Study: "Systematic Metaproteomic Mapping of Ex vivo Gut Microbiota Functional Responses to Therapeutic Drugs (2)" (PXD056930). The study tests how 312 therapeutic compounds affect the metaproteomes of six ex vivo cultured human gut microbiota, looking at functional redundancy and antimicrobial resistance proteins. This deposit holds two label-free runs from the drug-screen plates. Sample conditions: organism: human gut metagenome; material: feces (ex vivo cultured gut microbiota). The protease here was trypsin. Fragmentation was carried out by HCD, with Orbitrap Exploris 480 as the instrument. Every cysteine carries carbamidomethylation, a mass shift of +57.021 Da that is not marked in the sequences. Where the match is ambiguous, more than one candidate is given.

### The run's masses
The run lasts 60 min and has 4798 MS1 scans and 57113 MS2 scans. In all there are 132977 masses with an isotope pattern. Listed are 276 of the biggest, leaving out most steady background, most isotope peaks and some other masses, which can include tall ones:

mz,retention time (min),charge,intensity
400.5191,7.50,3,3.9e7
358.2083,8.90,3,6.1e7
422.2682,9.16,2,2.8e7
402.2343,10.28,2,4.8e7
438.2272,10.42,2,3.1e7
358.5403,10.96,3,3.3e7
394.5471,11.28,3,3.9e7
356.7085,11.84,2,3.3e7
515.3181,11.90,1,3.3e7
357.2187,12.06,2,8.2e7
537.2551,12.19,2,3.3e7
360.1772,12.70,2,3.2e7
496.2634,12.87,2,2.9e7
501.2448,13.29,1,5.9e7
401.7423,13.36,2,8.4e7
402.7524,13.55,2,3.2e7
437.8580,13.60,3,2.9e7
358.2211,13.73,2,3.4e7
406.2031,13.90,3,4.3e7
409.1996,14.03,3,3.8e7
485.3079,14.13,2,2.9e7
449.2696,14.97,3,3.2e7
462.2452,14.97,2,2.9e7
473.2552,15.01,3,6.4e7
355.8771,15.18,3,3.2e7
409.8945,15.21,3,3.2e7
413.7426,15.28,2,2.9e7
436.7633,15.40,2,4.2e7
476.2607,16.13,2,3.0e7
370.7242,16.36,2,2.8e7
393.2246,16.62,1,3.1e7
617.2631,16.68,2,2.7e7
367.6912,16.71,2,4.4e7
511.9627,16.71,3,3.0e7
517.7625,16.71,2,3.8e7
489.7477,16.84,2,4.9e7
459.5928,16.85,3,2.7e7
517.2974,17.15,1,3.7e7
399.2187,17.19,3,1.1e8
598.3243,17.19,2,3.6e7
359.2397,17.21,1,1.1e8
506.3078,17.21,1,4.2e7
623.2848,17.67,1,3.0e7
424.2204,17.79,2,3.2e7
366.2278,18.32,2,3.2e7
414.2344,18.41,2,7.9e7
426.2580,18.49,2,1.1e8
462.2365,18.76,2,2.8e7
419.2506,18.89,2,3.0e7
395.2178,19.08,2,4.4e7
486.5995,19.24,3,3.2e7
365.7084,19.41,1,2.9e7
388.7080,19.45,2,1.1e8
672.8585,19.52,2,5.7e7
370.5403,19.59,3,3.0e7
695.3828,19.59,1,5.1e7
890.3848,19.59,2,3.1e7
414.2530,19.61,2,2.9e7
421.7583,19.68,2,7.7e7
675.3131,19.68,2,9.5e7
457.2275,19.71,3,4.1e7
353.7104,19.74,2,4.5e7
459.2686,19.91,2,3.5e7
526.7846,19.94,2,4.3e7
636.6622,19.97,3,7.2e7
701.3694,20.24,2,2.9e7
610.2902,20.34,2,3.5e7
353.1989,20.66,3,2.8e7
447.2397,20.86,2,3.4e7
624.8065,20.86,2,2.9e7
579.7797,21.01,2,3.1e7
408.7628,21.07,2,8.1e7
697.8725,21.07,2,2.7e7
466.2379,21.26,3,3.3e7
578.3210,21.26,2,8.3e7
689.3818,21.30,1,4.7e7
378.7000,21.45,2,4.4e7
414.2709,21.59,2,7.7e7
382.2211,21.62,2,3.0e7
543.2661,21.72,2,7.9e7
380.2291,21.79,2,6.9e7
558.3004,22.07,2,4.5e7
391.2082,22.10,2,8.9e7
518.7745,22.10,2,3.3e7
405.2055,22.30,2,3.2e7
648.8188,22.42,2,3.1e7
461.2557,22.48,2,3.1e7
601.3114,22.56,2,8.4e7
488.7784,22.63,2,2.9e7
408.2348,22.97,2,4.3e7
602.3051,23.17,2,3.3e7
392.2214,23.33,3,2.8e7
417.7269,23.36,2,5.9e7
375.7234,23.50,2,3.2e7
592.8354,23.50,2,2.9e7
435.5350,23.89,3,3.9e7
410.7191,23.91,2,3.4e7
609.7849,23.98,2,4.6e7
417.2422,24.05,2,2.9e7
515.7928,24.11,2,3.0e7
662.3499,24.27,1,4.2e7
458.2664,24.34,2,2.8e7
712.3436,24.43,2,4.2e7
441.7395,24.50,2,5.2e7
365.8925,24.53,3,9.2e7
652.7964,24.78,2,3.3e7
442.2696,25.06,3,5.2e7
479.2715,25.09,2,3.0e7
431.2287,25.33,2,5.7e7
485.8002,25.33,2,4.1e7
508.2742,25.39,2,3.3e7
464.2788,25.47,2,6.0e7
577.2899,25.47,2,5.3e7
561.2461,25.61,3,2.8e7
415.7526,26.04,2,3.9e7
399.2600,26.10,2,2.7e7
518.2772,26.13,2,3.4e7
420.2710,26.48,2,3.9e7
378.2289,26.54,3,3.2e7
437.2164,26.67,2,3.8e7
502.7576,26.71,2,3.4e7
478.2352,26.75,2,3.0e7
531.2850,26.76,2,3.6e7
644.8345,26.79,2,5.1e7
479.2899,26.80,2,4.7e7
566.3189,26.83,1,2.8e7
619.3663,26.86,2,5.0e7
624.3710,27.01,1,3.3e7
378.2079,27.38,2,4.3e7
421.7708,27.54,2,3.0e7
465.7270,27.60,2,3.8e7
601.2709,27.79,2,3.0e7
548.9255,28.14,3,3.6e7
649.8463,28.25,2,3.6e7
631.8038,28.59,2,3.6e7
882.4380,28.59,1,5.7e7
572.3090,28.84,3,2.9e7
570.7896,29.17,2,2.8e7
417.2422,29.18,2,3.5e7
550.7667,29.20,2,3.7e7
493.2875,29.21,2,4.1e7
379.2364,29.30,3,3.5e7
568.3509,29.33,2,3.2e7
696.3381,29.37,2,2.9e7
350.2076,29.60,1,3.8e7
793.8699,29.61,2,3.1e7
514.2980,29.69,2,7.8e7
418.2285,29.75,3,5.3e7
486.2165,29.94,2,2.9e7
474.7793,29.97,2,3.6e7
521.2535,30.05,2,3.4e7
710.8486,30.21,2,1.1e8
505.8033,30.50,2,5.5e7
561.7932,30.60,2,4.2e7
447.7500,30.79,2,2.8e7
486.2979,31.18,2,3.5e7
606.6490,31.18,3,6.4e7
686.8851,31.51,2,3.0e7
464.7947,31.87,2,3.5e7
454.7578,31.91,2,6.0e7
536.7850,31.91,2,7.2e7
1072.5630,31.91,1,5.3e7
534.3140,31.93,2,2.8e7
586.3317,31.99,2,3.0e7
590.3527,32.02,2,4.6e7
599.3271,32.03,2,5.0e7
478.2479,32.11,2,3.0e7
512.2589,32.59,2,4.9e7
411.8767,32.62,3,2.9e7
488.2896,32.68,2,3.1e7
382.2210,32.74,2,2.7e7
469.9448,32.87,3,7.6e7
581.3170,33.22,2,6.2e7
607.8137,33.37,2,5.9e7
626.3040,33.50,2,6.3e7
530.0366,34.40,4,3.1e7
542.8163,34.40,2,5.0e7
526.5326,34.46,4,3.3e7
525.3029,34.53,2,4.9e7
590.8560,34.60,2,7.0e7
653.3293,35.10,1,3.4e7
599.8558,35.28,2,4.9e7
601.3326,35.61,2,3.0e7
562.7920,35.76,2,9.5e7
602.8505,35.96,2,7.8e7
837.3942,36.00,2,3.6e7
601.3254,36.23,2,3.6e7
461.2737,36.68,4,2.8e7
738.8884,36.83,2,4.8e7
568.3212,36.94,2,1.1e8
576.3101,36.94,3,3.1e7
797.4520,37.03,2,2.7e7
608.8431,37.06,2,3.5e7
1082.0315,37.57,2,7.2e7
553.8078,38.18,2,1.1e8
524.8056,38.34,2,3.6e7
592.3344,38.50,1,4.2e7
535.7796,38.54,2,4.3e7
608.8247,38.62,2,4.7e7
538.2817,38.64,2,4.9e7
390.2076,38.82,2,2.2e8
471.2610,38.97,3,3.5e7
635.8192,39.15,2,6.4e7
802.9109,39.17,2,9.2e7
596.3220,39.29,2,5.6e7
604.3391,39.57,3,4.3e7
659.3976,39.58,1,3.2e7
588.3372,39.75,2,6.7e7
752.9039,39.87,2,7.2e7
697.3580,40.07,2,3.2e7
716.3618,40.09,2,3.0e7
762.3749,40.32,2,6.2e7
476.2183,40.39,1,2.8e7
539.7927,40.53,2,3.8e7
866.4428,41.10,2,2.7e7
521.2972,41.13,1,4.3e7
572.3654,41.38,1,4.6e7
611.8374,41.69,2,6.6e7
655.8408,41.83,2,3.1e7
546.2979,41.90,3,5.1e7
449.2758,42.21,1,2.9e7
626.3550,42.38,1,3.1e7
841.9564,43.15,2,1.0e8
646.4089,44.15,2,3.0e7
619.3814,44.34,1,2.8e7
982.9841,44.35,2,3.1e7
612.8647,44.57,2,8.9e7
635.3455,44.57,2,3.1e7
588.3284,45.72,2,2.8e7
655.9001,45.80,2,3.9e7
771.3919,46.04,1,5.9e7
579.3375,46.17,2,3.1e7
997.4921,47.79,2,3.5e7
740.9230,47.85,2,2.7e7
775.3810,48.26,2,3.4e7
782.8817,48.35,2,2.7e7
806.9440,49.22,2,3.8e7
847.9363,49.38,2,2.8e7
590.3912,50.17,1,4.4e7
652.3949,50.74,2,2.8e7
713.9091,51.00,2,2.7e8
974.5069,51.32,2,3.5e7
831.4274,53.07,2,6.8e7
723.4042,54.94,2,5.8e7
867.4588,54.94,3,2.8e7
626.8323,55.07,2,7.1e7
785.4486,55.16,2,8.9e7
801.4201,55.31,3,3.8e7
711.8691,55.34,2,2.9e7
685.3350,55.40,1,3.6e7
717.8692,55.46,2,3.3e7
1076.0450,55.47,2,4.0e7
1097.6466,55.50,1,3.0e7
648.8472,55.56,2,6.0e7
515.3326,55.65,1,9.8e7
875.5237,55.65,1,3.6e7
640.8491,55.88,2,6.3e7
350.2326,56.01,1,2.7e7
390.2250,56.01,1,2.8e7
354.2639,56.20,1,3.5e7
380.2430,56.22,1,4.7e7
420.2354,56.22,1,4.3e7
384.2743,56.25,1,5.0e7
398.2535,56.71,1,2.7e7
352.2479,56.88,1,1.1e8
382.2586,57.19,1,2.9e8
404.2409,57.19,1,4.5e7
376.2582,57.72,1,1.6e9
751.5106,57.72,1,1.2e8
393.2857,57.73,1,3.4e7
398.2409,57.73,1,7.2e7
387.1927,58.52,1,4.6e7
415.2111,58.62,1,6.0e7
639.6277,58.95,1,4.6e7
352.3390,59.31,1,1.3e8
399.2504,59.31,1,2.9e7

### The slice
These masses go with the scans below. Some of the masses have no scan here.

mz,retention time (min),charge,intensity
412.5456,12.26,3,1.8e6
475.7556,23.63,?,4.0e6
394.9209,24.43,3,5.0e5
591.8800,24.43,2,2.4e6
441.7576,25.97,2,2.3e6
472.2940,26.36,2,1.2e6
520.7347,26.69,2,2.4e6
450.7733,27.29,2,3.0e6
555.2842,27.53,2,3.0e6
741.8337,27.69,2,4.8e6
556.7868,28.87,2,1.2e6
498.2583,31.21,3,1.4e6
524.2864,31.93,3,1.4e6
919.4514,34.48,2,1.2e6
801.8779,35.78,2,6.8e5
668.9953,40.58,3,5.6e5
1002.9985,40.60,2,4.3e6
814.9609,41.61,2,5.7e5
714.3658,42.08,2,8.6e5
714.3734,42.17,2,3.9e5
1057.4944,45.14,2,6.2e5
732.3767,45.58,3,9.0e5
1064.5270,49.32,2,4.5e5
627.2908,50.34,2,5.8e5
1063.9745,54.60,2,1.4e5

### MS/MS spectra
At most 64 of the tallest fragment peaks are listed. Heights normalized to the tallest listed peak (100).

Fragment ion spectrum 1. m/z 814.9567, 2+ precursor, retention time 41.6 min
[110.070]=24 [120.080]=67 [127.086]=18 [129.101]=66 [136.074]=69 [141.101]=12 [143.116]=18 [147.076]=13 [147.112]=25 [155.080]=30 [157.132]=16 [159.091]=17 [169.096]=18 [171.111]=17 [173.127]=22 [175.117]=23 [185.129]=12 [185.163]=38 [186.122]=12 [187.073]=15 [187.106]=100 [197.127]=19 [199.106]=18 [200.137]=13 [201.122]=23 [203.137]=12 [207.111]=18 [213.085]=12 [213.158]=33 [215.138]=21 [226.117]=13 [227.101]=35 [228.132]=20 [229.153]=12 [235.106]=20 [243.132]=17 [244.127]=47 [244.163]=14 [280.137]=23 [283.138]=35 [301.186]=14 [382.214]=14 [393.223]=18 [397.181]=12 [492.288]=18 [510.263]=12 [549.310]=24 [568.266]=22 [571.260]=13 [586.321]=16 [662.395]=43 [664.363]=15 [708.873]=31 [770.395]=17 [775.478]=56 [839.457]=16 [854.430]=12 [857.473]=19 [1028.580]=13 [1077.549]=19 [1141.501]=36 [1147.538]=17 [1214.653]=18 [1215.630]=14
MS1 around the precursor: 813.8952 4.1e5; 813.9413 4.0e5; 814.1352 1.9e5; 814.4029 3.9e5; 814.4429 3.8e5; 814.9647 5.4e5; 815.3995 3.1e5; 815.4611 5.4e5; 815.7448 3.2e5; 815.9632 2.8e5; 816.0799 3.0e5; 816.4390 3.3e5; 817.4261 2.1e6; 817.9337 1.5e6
Suggested sequence: AAHIVGLLPANNLTGPA
Reliability: 99%
Also possible: none in contention
Identified fragments: y2 187.11 | b8 775.48 | y3 244.13 | b7 662.40 | int PAN 283.14 | immonium H 110.07 | b6 549.31 | b3 280.14 | y2-H2O 169.10 | b5 492.29 | b4 393.22 | b12++ 586.32 | y3-H2O 226.12 | y9 854.43 | int PANNL 510.26 | int PANN 397.18

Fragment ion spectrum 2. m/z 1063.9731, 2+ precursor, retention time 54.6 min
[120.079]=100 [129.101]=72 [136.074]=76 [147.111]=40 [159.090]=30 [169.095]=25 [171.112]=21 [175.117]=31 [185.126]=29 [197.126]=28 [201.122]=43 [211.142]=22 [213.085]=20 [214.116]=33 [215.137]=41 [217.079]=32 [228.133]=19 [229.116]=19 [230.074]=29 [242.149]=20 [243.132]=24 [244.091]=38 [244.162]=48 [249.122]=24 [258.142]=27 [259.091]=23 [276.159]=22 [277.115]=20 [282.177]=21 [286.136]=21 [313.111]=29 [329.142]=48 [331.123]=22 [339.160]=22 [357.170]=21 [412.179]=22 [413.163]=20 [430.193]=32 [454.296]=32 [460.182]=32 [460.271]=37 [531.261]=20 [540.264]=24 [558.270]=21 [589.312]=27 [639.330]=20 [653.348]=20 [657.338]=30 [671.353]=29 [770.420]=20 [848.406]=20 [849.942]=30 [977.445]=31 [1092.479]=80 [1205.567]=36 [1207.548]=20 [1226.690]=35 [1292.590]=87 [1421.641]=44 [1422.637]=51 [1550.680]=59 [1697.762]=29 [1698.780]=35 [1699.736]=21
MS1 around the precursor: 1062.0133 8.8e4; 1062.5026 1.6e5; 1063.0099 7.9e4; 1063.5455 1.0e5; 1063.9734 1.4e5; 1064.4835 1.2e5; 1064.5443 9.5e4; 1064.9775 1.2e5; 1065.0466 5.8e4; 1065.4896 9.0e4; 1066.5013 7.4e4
Suggested sequence: VNDTFEESIDECVEALEK
Reliability: 99%
Also possible: none in contention
Identified fragments: immonium F 120.08 | y11 1292.59 | y9 1092.48 | y1-H2O 129.10 | y13 1550.68 | y12 13C 1422.64 | b3 329.14 | y12 1421.64 | y1 147.11 | y4 460.27 | y10 1205.57 | y14 13C 1698.78 | b2 214.12 | b4 430.19 | int CVEA 460.18 | y8 977.45 | int NDT-H2O 313.11 | y6-NH3 671.35 | y14 1697.76 | y5 589.31 | y2-H2O 258.14 | b4-H2O 412.18 | int NDT 331.12 | y2 276.16 | y7 848.41 | b4-NH3 413.16

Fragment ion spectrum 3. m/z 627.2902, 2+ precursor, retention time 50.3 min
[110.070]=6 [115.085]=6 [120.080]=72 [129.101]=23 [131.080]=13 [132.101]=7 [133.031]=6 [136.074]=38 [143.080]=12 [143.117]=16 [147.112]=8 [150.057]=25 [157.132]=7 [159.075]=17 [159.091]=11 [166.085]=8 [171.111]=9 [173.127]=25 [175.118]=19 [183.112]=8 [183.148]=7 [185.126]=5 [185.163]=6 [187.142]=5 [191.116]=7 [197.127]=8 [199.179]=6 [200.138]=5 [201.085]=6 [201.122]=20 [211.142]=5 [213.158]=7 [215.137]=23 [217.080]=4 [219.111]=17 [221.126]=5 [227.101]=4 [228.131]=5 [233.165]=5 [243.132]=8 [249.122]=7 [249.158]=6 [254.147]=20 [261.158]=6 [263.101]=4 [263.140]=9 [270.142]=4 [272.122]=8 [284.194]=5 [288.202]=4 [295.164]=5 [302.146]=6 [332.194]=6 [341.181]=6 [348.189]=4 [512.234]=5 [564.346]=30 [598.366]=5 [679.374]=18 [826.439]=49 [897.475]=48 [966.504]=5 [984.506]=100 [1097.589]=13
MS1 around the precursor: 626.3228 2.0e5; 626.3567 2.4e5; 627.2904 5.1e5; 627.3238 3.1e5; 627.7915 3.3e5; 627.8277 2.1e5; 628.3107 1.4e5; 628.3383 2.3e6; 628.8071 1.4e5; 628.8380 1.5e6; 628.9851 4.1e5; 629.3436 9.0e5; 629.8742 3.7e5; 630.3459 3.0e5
Suggested sequence: AAELSGDFAELM
Reliability: 25%
Also possible: none in contention
Identified fragments: immonium F 120.08 | y1 150.06 | b2 143.08 | y2 263.14 | b3 272.12 | a2 115.09

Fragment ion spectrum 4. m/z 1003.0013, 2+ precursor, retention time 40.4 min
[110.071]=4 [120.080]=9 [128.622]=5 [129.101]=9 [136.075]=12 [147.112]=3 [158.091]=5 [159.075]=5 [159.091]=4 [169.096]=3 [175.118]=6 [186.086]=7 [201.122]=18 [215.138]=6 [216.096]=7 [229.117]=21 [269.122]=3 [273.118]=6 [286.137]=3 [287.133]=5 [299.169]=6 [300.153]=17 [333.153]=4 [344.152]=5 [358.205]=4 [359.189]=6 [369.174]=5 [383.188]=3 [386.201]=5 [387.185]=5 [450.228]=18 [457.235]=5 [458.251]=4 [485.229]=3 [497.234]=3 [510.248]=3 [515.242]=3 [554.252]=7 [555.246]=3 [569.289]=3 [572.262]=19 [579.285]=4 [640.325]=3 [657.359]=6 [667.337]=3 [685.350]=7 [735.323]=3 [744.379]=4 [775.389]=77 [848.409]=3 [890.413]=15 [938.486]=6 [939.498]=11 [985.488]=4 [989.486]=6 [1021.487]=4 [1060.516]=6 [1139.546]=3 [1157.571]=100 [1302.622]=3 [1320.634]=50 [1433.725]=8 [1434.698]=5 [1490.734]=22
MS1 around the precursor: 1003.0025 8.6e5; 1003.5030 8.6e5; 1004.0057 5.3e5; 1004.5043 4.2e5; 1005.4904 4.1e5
Suggested sequence: DIASQGIYPAVDPLDSTSR
Reliability: 99%
Also possible: none in contention
Identified fragments: y11 1157.57 | y7 775.39 | y12 1320.63 | y14 1490.73 | b2 229.12 | b6 572.26 | y4 450.23 | a2 201.12 | b3 300.15 | y8 890.41 | immonium Y 136.08 | y13 1433.73 | b7 685.35 | int SQ 216.10 | b6-H2O 554.25 | int QG 186.09 | int QGI 299.17 | y1 175.12 | y10 1060.52 | int SQG 273.12 | y9 989.49 | a4 359.19 | b4 387.19 | int SQGI 386.20 | int ASQG 344.15 | int ASQ 287.13 | b4-H2O 369.17 | y1-NH3 158.09 | int AS 159.08 | y11++ 579.29 | b7-H2O 667.34 | int PA 169.10 | int ASQ-H2O 269.12 | y12-H2O 1302.62 | b5 515.24 | int AVD 286.14 | b5-H2O 497.23 | int PAVD 383.19 | b8 848.41

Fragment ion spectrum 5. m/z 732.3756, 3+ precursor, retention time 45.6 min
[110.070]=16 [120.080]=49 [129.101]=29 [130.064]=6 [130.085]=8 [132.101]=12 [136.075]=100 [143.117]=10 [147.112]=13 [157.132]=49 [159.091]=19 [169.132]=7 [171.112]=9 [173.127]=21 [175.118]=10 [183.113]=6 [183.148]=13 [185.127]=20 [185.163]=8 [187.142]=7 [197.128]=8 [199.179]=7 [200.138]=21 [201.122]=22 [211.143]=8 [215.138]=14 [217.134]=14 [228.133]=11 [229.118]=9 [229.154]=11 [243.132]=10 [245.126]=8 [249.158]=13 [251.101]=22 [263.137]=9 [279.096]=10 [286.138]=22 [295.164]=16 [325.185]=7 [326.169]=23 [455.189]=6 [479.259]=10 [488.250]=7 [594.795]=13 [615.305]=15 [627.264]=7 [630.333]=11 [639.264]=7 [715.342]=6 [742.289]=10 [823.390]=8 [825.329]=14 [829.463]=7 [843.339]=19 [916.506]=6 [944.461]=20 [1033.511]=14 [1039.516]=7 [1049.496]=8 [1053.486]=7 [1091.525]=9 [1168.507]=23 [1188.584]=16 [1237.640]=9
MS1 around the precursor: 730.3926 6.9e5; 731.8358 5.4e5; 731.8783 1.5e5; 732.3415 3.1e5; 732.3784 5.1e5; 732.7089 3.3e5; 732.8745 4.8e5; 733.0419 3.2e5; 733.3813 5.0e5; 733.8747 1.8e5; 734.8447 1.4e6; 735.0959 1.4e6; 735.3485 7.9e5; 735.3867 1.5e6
Suggested sequence: AIDDALHSPLLNNNDIFNAK
Reliability: 90%
Also possible: none in contention
Identified fragments: immonium F 120.08 | a2 157.13 | y1-H2O 129.10 | y2-NH3 201.12 | y2-H2O 200.14 | b2 185.13 | immonium H 110.07 | y1 147.11 | y4 479.26 | b8 823.39 | y9 1049.50 | y1-NH3 130.09

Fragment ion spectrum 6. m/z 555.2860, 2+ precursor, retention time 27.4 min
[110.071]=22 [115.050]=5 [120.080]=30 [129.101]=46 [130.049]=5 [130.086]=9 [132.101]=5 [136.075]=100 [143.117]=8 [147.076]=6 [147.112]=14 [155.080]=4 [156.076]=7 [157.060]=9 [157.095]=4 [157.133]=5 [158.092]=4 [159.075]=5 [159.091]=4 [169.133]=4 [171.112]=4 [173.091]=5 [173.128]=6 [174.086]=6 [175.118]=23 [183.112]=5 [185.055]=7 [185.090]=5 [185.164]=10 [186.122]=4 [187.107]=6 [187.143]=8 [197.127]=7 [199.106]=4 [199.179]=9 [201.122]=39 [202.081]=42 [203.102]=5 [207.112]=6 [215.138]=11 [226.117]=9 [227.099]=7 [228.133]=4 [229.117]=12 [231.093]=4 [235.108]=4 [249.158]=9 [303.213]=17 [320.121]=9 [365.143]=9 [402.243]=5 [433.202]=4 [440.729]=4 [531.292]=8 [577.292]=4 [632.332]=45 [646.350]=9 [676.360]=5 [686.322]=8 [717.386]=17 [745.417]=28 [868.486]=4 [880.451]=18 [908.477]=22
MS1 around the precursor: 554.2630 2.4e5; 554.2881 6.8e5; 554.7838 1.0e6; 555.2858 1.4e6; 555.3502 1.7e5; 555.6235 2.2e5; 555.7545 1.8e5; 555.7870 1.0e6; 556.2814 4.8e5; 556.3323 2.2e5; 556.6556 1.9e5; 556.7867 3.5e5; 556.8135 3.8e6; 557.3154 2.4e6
Suggested sequence: SNYLTENLR
Reliability: 99%
Also possible: none in contention
Identified fragments: immonium Y 136.08 | y5 632.33 | b2 202.08 | y6 745.42 | y1 175.12 | y7 908.48 | b3 365.14 | b2-NH3 185.06 | a2 174.09 | y3 402.24 | y1-NH3 158.09

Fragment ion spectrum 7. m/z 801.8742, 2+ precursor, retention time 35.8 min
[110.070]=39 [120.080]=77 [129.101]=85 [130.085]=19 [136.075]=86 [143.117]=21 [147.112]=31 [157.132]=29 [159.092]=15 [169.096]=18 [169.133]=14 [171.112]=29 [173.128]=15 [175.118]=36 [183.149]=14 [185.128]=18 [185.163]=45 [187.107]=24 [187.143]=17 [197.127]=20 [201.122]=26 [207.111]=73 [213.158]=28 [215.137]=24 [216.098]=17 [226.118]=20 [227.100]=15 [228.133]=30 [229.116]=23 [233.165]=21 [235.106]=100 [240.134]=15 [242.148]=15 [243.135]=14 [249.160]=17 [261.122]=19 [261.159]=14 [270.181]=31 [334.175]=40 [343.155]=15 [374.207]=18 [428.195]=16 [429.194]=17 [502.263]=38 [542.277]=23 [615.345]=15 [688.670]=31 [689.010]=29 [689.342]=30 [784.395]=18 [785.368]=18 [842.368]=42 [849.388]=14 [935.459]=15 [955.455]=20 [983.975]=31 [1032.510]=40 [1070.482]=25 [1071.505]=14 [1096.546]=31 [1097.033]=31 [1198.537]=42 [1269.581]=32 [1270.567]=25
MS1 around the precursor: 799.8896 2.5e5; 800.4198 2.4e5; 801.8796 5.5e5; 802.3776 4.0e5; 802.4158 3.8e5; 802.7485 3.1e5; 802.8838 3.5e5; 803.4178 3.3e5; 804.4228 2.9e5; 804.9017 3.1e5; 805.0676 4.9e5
Suggested sequence: SFVAGADIGSMSTMTK
Reliability: 99%
Also possible: none in contention
Identified fragments: b2 235.11 | y1-H2O 129.10 | immonium F 120.08 | a2 207.11 | y12 1198.54 | y8 842.37 | b3 334.18 | y13 1269.58 | y1 147.11 | int VAG 228.13 | y10 1070.48 | y9 955.46 | y1-NH3 130.09

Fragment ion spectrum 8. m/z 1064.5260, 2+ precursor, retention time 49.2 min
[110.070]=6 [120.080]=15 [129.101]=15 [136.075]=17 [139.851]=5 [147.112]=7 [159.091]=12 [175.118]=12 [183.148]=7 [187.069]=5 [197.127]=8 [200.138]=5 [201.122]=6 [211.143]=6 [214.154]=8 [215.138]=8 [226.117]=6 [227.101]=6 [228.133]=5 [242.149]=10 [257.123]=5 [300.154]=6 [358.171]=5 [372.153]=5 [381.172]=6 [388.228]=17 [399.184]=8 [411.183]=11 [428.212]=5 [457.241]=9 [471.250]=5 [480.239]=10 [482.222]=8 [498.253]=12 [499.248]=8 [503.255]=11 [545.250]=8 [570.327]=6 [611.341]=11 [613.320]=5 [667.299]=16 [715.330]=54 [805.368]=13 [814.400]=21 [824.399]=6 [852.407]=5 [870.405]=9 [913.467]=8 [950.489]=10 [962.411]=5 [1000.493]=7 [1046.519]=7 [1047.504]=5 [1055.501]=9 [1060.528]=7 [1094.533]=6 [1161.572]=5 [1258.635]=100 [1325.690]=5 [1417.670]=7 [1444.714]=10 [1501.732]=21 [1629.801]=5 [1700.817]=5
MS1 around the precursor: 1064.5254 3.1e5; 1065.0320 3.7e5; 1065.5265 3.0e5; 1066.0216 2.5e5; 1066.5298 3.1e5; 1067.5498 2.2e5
Suggested sequence: QLADAQGWPTFVVPDDVGGR
Reliability: 99%
Also possible: none in contention
Identified fragments: y12 1258.64 | y7 715.33 | y8 814.40 | y14 1501.73 | y4 388.23 | b7-NH3 667.30 | immonium F 120.08 | immonium W 159.09 | y1 175.12 | b4-NH3 411.18 | y5 503.26 | b2 242.15 | y13 1444.71 | b8 870.41 | b5 499.25 | int VP 197.13 | y9 913.47 | b5-NH3 482.22 | a2 214.15 | y10 1060.53 | y19++ 1000.49 | int LAD 300.15 | int AD 187.07 | y11 1161.57 | b4 428.21 | y15 1629.80 | a5 471.25 | y16 1700.82 | int AQG 257.12

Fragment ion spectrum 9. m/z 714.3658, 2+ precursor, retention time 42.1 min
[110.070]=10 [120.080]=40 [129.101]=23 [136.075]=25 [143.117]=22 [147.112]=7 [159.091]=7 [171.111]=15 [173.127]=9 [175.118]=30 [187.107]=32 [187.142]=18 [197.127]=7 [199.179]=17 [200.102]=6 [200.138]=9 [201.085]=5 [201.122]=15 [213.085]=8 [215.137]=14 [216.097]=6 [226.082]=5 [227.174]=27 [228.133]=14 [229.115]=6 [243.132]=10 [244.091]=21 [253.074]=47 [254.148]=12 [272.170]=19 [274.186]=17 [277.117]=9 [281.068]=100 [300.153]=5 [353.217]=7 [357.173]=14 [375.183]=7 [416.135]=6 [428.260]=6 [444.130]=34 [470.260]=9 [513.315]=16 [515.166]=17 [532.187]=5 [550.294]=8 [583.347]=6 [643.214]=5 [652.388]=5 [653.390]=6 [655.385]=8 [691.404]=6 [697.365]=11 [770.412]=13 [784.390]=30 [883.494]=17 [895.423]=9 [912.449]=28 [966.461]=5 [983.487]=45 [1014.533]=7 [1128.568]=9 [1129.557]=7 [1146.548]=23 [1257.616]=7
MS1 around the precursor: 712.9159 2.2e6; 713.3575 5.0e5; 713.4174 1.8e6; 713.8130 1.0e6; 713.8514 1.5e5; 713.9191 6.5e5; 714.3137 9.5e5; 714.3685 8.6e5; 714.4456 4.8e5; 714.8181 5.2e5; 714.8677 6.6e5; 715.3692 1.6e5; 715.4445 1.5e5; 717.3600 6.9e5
Suggested sequence: AVENMLDNLGVPR
Reliability: 99%
Also possible: none in contention
Identified fragments: y1 175.12 | a2 143.12 | y2 272.17 | y8 883.49 | b2 171.11 | y7 770.41 | y10 1128.57 | y6 655.39 | y11 1257.62 | y9 1014.53 | y4 428.26 | b3 300.15

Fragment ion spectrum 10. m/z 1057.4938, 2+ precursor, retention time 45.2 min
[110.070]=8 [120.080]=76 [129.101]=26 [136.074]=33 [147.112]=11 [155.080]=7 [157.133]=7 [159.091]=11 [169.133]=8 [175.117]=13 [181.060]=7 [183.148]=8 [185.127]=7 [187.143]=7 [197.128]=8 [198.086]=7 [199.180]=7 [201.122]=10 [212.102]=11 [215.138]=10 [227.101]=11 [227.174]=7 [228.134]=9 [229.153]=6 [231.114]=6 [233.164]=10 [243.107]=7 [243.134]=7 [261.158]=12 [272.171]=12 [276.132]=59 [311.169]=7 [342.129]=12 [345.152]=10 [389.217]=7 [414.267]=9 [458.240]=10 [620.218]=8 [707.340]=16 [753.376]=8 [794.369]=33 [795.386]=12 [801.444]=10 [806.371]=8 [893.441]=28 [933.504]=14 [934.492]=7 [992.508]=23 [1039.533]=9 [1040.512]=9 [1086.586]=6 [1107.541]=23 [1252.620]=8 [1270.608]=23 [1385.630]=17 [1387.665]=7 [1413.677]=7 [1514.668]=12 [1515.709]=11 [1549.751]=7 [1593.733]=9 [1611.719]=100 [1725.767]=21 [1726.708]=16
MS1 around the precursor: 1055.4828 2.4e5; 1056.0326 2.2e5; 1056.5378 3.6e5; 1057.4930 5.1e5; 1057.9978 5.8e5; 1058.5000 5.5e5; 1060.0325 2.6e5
Suggested sequence: GAFLNPEDYDVVSGYTNPR
Reliability: 99%
Also possible: none in contention
Identified fragments: y14 1611.72 | immonium F 120.08 | b3 276.13 | y7 794.37 | immonium Y 136.07 | y8 893.44 | y11 1270.61 | y10 1107.54 | y9 992.51 | y15 1725.77 | y12 1385.63 | y6 707.34 | y1 175.12 | y13 1514.67 | y2 272.17 | int FL 261.16 | int PED 342.13 | int PE 227.10 | int NP 212.10 | int FL-CO 233.16 | int LN 228.13 | y14-H2O 1593.73 | int PEDYD 620.22 | y14++ 806.37 | b4 389.22

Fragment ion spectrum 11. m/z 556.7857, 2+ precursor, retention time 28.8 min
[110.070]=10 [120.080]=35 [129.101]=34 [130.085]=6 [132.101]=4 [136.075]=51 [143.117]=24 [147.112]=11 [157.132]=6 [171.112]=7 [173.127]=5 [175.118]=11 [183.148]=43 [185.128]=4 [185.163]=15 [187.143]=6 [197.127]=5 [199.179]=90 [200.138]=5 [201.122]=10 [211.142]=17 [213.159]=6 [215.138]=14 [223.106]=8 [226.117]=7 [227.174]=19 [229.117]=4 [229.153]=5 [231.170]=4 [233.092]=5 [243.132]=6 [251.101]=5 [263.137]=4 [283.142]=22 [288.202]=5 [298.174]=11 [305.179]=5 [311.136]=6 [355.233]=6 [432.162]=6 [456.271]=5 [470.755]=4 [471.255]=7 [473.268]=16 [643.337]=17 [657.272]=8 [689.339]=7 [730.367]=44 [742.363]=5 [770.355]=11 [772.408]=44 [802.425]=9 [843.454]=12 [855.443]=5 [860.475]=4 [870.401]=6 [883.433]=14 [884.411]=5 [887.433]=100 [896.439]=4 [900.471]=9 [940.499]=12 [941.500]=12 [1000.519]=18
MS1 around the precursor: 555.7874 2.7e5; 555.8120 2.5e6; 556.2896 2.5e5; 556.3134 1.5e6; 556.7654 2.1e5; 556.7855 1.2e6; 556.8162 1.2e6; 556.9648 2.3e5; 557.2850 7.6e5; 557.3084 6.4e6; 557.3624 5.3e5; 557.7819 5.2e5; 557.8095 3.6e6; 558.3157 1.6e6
Suggested sequence: FYITDPATGK
Reliability: 99%
Also possible: none in contention
Identified fragments: immonium Y 136.08 | immonium F 120.08 | y1-H2O 129.10 | a2 283.14 | y5 473.27 | y1 147.11 | y8 802.43 | y7 689.34 | b2 311.14 | y1-NH3 130.09 | y3 305.18

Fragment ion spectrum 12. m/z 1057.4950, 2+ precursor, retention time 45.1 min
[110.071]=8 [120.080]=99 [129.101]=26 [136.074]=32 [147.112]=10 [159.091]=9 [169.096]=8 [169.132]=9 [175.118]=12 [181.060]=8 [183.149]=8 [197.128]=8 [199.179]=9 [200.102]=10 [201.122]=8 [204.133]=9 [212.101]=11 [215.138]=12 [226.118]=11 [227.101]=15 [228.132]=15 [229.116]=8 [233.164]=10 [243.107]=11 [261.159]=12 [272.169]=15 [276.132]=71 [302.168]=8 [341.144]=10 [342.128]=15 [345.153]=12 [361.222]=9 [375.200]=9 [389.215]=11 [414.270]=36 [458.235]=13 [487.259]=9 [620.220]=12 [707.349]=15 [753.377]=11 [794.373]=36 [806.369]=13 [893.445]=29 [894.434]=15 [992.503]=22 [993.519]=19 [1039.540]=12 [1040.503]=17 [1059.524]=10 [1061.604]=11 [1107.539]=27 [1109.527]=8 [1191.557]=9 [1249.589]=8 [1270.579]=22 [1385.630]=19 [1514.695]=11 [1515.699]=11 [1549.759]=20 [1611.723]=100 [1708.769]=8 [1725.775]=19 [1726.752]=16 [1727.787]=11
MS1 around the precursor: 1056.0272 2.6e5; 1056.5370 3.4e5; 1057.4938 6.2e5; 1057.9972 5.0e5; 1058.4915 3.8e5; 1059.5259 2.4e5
The same precursor as scan 10 and at about the same time. Shared peaks include that scan's y8, y9, y10, y12, y13, y14, y14++ and y15.
Suggested sequence: GAFLNPEDYDVVSGYTNPR
Reliability: 99%
Also possible: none in contention
Identified fragments: y14 1611.72 | immonium F 120.08 | b3 276.13 | y7 794.37 | immonium Y 136.07 | y8 893.45 | y10 1107.54 | y9 992.50 | y15 1725.78 | y12 1385.63 | int LN 228.13 | y2 272.17 | int PE 227.10 | int PED 342.13 | y6 707.35 | y14++ 806.37 | y1 175.12 | int FL 261.16 | int PEDYD 620.22 | y13 13C 1515.70 | b4 389.22 | y13 1514.70 | int NP 212.10 | int NPE 341.14 | int FL-CO 233.16 | y4 487.26 | int FLN 375.20 | a4 361.22 | y15-NH3 1708.77

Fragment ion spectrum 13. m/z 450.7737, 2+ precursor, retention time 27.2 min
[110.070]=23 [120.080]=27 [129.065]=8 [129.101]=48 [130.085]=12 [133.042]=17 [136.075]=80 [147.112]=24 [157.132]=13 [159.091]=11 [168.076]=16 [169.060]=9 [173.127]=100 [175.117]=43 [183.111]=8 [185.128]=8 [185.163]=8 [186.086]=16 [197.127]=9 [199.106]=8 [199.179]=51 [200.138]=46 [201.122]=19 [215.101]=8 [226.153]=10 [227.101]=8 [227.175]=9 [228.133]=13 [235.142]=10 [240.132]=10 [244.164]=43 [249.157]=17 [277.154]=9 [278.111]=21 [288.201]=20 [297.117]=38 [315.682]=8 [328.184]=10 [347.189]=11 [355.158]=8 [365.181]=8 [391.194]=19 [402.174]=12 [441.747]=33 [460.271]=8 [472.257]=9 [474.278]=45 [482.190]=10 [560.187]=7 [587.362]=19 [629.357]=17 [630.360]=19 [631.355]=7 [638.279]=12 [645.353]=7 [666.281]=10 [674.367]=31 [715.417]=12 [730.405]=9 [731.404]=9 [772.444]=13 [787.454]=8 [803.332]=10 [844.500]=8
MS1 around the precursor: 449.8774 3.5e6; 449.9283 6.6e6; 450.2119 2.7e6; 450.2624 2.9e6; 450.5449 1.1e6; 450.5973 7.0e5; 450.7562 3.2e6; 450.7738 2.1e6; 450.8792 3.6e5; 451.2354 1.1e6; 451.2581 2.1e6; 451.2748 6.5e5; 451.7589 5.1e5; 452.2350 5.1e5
Suggested sequence: LIDVIAEK
Reliability: 65%
Also possible: QGKIWIR (confidence 10%)
Identified fragments under the best match: a2 199.18 | y1-H2O 129.10 | y6 674.37 | y1 147.11 | y1-NH3 130.09 | y3 347.19 | b2 227.18 | y4 460.27 | y7 787.45

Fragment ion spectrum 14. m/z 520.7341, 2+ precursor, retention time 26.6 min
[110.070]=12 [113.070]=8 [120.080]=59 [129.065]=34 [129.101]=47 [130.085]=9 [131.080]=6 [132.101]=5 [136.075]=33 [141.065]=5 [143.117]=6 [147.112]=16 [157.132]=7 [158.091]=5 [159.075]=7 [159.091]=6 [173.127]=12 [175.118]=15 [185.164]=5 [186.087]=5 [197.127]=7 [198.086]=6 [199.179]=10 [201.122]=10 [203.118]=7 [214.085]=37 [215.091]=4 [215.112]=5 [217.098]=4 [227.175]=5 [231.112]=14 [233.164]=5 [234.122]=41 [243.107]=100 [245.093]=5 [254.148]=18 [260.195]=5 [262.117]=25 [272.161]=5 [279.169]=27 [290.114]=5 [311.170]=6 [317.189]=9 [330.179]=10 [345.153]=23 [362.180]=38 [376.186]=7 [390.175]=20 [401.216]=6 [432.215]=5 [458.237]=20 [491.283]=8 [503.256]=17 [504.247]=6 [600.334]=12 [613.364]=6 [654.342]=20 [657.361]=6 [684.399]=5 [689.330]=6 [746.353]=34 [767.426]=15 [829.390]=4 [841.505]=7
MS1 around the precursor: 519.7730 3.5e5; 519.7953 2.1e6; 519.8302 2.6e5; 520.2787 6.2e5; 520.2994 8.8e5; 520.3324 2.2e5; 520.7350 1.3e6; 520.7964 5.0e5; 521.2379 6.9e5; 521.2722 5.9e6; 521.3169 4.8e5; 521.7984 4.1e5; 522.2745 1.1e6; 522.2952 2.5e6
Suggested sequence: FM(ox)GWADAAR
Reliability: 99%
Also possible: none in contention
Identified fragments: immonium F 120.08 | y7 746.35 | y5 503.26 | y1 175.12 | b2-CH4SO 231.11 | y3 317.19 | immonium W 159.09 | y6 689.33 | y1-NH3 158.09 | y4 432.22 | y8-CH4SO 829.39

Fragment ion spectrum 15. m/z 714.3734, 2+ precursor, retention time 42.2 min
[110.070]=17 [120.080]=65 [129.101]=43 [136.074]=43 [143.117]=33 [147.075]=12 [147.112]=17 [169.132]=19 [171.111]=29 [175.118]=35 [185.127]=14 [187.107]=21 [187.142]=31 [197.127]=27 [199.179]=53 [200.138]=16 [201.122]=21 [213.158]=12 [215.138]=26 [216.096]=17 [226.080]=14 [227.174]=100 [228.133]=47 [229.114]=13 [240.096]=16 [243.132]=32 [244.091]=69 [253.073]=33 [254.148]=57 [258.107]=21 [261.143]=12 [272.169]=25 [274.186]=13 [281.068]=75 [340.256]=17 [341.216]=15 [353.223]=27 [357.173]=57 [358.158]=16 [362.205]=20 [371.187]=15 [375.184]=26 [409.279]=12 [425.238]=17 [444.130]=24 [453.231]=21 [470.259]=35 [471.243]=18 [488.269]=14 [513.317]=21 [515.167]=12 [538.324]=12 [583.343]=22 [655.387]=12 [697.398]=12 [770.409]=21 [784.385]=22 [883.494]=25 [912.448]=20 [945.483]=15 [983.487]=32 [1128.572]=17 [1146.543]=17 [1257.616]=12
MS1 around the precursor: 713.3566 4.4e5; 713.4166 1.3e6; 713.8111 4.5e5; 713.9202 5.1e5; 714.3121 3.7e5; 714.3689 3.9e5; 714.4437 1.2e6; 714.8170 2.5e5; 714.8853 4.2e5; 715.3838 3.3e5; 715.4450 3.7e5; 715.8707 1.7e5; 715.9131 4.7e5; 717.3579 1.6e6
Same precursor as scan 9 and at about the same time. Recurring here: scan 9's b2, y1, y2, y6, y7, y8, y10 and y11.
Suggested sequence: AVENMLDNLGVPR
Reliability: 90%
Also possible: none in contention
Identified fragments: y1 175.12 | a2 143.12 | b2 171.11 | y2 272.17 | y8 883.49 | y7 770.41 | y10 1128.57 | y6 655.39 | y11 1257.62

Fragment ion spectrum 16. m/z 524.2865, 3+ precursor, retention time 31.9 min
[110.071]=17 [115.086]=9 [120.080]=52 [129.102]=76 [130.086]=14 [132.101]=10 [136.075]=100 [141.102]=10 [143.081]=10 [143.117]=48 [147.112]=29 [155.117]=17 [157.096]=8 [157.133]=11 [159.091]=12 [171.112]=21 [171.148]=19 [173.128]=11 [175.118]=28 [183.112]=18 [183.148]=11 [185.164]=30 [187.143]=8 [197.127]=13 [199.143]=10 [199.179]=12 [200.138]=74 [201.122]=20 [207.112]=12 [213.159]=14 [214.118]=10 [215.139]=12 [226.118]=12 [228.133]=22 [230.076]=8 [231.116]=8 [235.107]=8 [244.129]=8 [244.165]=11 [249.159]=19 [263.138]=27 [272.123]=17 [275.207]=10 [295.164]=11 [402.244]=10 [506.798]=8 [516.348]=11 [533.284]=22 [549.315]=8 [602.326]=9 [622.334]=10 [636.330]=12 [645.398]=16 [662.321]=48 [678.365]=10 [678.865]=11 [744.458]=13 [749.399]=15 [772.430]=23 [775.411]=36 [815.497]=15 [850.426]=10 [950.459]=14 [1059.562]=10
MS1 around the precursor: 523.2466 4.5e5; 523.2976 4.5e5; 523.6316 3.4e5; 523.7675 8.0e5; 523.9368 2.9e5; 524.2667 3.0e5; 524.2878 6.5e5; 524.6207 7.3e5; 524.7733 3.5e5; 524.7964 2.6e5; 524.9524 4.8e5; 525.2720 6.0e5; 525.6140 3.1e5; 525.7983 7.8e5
Suggested sequence: NLGLNDEAVEGLAKK
Reliability: 98%
Also possible: none in contention
Identified fragments: y1-H2O 129.10 | a2 200.14 | y1 147.11 | b2 228.13 | y8 815.50 | y1-NH3 130.09 | y7 744.46 | y5 516.35 | y2 275.21 | y10 1059.56

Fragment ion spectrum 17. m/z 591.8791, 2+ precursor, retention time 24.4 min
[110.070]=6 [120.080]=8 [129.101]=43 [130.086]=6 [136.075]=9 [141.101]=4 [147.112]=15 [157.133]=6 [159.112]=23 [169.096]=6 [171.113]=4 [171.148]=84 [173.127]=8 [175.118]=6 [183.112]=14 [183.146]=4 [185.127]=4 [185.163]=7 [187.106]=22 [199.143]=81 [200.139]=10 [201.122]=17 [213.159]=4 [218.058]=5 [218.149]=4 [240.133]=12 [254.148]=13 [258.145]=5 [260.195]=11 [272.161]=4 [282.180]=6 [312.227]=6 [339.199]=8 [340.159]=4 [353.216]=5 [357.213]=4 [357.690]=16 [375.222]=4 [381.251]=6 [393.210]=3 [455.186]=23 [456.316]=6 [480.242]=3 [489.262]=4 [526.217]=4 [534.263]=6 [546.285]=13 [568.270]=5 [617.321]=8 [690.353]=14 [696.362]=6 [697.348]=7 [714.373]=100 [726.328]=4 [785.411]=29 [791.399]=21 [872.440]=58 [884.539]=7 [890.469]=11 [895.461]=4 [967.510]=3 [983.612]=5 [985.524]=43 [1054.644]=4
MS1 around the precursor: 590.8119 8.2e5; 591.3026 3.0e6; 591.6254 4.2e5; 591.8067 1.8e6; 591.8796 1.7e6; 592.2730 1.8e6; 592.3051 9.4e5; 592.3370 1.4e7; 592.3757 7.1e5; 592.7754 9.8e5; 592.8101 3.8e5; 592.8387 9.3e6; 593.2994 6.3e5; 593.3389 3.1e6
Suggested sequence: KAVVEVTPVLK
Reliability: 90%
Also possible: none in contention
Identified fragments: y1-H2O 129.10 | y1 147.11 | b2-NH3 183.11 | y2 260.20 | b2 200.14 | y8 884.54 | y1-NH3 130.09 | y4 456.32 | b3-NH3 282.18 | b4-NH3 381.25 | y9 983.61 | y10 1054.64

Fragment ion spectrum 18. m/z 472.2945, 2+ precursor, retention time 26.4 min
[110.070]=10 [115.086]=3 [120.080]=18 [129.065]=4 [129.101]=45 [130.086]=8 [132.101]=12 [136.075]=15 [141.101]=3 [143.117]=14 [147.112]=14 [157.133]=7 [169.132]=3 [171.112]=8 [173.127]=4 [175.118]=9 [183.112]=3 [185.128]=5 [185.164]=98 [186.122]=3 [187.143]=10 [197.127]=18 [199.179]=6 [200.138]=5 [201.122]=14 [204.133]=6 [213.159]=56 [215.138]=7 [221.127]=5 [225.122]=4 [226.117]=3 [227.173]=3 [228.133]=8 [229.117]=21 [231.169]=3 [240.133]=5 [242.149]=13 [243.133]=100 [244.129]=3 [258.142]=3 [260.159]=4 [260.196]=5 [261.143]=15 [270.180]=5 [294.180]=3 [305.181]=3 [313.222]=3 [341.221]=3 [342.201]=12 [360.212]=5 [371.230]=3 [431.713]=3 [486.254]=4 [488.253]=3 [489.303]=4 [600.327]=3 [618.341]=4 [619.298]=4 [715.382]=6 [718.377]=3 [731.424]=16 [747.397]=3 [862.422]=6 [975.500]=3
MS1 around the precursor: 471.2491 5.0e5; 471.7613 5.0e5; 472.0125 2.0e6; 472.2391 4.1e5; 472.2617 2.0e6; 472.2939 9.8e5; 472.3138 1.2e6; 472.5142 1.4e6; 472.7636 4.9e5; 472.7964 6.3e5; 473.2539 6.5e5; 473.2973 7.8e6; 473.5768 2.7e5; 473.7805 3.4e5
Suggested sequence: VILETGALK
Reliability: 85%
Also possible: none in contention
Identified fragments: a2 185.16 | b2 213.16 | y1-H2O 129.10 | y7 731.42 | y1 147.11 | int GAL 242.15 | y1-NH3 130.09 | y2 260.20 | y6 618.34 | y5 489.30 | y3-H2O 313.22 | y6-H2O 600.33 | y4-NH3 371.23

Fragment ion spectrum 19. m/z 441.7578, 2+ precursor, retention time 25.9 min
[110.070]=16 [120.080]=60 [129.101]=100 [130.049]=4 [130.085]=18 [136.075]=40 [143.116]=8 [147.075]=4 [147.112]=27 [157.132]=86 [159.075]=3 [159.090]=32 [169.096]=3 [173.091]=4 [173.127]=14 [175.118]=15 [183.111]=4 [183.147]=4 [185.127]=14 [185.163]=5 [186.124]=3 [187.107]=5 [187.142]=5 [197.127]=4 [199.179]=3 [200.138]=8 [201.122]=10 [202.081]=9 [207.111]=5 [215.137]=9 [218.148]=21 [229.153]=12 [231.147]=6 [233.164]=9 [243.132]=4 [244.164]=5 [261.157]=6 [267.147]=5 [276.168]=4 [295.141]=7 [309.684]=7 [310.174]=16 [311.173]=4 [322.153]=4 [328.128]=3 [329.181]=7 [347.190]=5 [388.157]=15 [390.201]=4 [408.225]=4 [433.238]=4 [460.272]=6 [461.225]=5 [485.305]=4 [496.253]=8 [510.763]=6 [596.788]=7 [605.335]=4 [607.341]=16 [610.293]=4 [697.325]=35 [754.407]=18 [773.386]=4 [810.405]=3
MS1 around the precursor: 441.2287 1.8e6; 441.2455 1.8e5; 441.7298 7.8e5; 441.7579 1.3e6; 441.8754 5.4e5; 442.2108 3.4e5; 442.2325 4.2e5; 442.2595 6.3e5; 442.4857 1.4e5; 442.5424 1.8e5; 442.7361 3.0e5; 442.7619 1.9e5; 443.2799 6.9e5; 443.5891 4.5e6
Suggested sequence: KFFLEAK
Reliability: 90%
Also possible: none in contention
Identified fragments: y1-H2O 129.10 | immonium F 120.08 | y1 147.11 | y2 218.15 | y6 754.41 | y1-NH3 130.09 | y5 607.34 | y2-NH3 201.12 | y2-H2O 200.14 | y3-H2O 329.18 | y4 460.27 | y3 347.19 | int FLE 390.20 | prec-NH3++ 433.24 | int FFL 408.23 | b2 276.17

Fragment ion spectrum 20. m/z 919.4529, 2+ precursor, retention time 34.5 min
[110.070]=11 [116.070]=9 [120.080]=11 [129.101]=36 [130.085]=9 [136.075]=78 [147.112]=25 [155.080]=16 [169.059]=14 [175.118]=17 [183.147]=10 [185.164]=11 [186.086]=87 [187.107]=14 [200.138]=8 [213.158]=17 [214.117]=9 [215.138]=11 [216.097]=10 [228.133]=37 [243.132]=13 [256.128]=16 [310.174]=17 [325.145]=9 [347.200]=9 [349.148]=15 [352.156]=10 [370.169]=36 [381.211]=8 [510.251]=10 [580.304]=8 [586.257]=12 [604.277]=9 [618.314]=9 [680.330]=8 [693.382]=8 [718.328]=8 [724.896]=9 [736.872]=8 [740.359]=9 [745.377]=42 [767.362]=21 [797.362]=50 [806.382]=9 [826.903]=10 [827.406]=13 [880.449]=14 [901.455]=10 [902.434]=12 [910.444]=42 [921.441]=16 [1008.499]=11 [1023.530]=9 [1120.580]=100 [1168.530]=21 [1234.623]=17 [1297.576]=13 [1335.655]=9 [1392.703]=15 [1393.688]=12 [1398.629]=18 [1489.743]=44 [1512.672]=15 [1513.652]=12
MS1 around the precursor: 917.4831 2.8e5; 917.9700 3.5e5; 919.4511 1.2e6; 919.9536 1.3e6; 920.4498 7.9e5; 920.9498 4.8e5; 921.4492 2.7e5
Suggested sequence: ANYPGTNPILGTEEAYK
Reliability: 99%
Also possible: none in contention
Identified fragments: y10 1120.58 | b2 186.09 | immonium Y 136.08 | y7 797.36 | y14 1489.74 | y8 910.44 | y14++ 745.38 | y1-H2O 129.10 | int PGTN 370.17 | y1 147.11 | y11 1234.62 | y2 310.17 | int PGT 256.13 | int PG 155.08 | y13 1392.70 | b3 349.15 | b2-NH3 169.06 | y15++ 13C 827.41 | b6-H2O 586.26 | y4 510.25 | int TN 216.10 | y15++ 826.90 | y12 1335.66 | y9 1023.53 | y1-NH3 130.09 | y3 381.21 | int PGTNPI 580.30

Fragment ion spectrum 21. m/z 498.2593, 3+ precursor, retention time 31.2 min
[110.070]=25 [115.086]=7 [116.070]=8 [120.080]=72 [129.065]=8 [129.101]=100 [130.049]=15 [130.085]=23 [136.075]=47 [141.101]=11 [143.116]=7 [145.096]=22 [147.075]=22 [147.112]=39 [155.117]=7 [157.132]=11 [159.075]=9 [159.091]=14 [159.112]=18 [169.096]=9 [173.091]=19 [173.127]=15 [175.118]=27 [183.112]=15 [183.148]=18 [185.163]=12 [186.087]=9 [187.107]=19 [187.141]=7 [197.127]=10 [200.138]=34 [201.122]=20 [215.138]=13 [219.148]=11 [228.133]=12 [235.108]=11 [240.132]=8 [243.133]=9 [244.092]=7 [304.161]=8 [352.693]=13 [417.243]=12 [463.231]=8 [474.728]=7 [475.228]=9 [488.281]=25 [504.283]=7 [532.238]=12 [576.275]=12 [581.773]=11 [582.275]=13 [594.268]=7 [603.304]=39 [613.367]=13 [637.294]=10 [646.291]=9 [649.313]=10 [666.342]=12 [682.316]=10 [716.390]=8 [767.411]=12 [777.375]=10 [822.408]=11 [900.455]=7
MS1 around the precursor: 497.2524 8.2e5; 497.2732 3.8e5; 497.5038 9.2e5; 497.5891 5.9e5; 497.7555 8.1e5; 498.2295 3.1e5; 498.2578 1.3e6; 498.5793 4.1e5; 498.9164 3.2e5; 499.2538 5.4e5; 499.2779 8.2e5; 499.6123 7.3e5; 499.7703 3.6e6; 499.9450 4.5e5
Suggested sequence: KLYEDQLDALER
Reliability: 99%
Also possible: none in contention
Identified fragments: immonium Y 136.08 | y5 603.30 | y1 175.12 | y4 488.28 | y3 417.24 | b6 777.38 | b5 649.31 | y2 304.16 | y6 716.39

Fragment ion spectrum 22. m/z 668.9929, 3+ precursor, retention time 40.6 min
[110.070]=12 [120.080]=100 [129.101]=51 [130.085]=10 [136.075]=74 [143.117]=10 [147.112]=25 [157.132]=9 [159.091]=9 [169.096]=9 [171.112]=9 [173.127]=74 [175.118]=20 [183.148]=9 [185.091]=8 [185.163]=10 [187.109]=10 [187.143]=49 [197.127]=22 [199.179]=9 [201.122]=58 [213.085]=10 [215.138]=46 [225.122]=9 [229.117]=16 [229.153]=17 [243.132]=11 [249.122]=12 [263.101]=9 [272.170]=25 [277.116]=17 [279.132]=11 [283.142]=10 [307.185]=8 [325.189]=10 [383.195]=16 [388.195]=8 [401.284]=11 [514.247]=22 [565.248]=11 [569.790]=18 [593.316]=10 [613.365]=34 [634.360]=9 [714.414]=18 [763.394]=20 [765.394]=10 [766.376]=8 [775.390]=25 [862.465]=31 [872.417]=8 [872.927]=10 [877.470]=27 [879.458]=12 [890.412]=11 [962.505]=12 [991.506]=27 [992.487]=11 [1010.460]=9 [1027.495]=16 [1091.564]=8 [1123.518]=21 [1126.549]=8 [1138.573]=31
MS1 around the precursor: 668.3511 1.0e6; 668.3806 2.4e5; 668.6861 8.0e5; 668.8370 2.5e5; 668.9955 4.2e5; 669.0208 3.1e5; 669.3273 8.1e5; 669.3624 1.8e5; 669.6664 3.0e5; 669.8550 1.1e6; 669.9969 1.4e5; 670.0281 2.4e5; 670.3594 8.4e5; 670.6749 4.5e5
The same neutral mass as scan 4, in a different charge state and at about the same time. Recurring here: that scan's b2, y1, y7 and y8.
Suggested sequence: DIASQGIYPAVDPLDSTSR
Reliability: 90%
Also possible: none in contention
Identified fragments: immonium Y 136.08 | a2 201.12 | y7 775.39 | y1 175.12 | b2 229.12 | y8 890.41 | y5 565.25 | y7++ 388.20 | y8-H2O 872.42
Apparently also in the isolation window: KTHNQGVFDVYTPDILR [z=3] - y3 401.28 | y5 613.37 | b7 765.39 | y7 877.47 | y9 1091.56 | b10 1126.55

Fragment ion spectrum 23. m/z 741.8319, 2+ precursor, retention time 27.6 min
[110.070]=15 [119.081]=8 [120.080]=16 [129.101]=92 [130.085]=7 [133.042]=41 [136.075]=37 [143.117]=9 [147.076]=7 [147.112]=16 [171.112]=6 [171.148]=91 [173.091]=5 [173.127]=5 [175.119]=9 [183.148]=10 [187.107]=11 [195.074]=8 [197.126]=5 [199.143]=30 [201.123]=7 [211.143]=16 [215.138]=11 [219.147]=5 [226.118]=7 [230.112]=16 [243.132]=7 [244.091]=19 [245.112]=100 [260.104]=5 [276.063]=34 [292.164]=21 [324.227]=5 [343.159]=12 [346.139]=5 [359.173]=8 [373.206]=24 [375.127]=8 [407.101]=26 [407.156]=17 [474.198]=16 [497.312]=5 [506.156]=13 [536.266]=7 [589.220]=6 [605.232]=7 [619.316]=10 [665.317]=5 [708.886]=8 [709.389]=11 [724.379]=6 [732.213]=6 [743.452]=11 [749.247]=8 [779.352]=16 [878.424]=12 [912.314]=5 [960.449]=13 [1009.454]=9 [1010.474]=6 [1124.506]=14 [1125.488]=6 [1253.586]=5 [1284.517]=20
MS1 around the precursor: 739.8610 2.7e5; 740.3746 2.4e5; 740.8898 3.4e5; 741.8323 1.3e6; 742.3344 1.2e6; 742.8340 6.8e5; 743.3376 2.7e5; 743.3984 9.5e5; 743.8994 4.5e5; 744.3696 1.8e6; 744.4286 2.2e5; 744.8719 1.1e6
Suggested sequence: VVCDMVNEYKPE
Reliability: 99%
Also possible: none in contention
Identified fragments: y2 245.11 | a2 171.15 | immonium C(cam) 133.04 | immonium Y 136.08 | b2 199.14 | int CDM 407.10 | y3 373.21 | y10 1284.52 | int NEY 407.16 | b4 474.20 | y6 779.35 | int VNE 343.16 | y7 878.42 | y8 1009.45 | b3 359.17 | y4 536.27 | b5 605.23 | y5 665.32 | int DMV 346.14

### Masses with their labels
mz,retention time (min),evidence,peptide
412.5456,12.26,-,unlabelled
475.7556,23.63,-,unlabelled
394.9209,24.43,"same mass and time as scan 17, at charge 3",KAVVEVTPVLK
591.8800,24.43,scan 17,KAVVEVTPVLK
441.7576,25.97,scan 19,KFFLEAK
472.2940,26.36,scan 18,VILETGALK
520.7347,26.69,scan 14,FM(ox)GWADAAR
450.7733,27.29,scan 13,LIDVIAEK (uncertain)
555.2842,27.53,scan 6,SNYLTENLR
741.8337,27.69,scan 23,VVCDMVNEYKPE
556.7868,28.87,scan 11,FYITDPATGK
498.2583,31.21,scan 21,KLYEDQLDALER
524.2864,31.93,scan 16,NLGLNDEAVEGLAKK
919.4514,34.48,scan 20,ANYPGTNPILGTEEAYK
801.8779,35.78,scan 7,SFVAGADIGSMSTMTK
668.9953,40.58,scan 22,DIASQGIYPAVDPLDSTSR
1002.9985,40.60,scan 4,DIASQGIYPAVDPLDSTSR
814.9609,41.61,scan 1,AAHIVGLLPANNLTGPA
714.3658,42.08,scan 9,AVENMLDNLGVPR
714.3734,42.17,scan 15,AVENMLDNLGVPR
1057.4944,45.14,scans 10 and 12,GAFLNPEDYDVVSGYTNPR
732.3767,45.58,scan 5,AIDDALHSPLLNNNDIFNAK
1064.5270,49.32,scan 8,QLADAQGWPTFVVPDDVGGR
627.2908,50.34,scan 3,AAELSGDFAELM (only a guess)
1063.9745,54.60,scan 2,VNDTFEESIDECVEALEK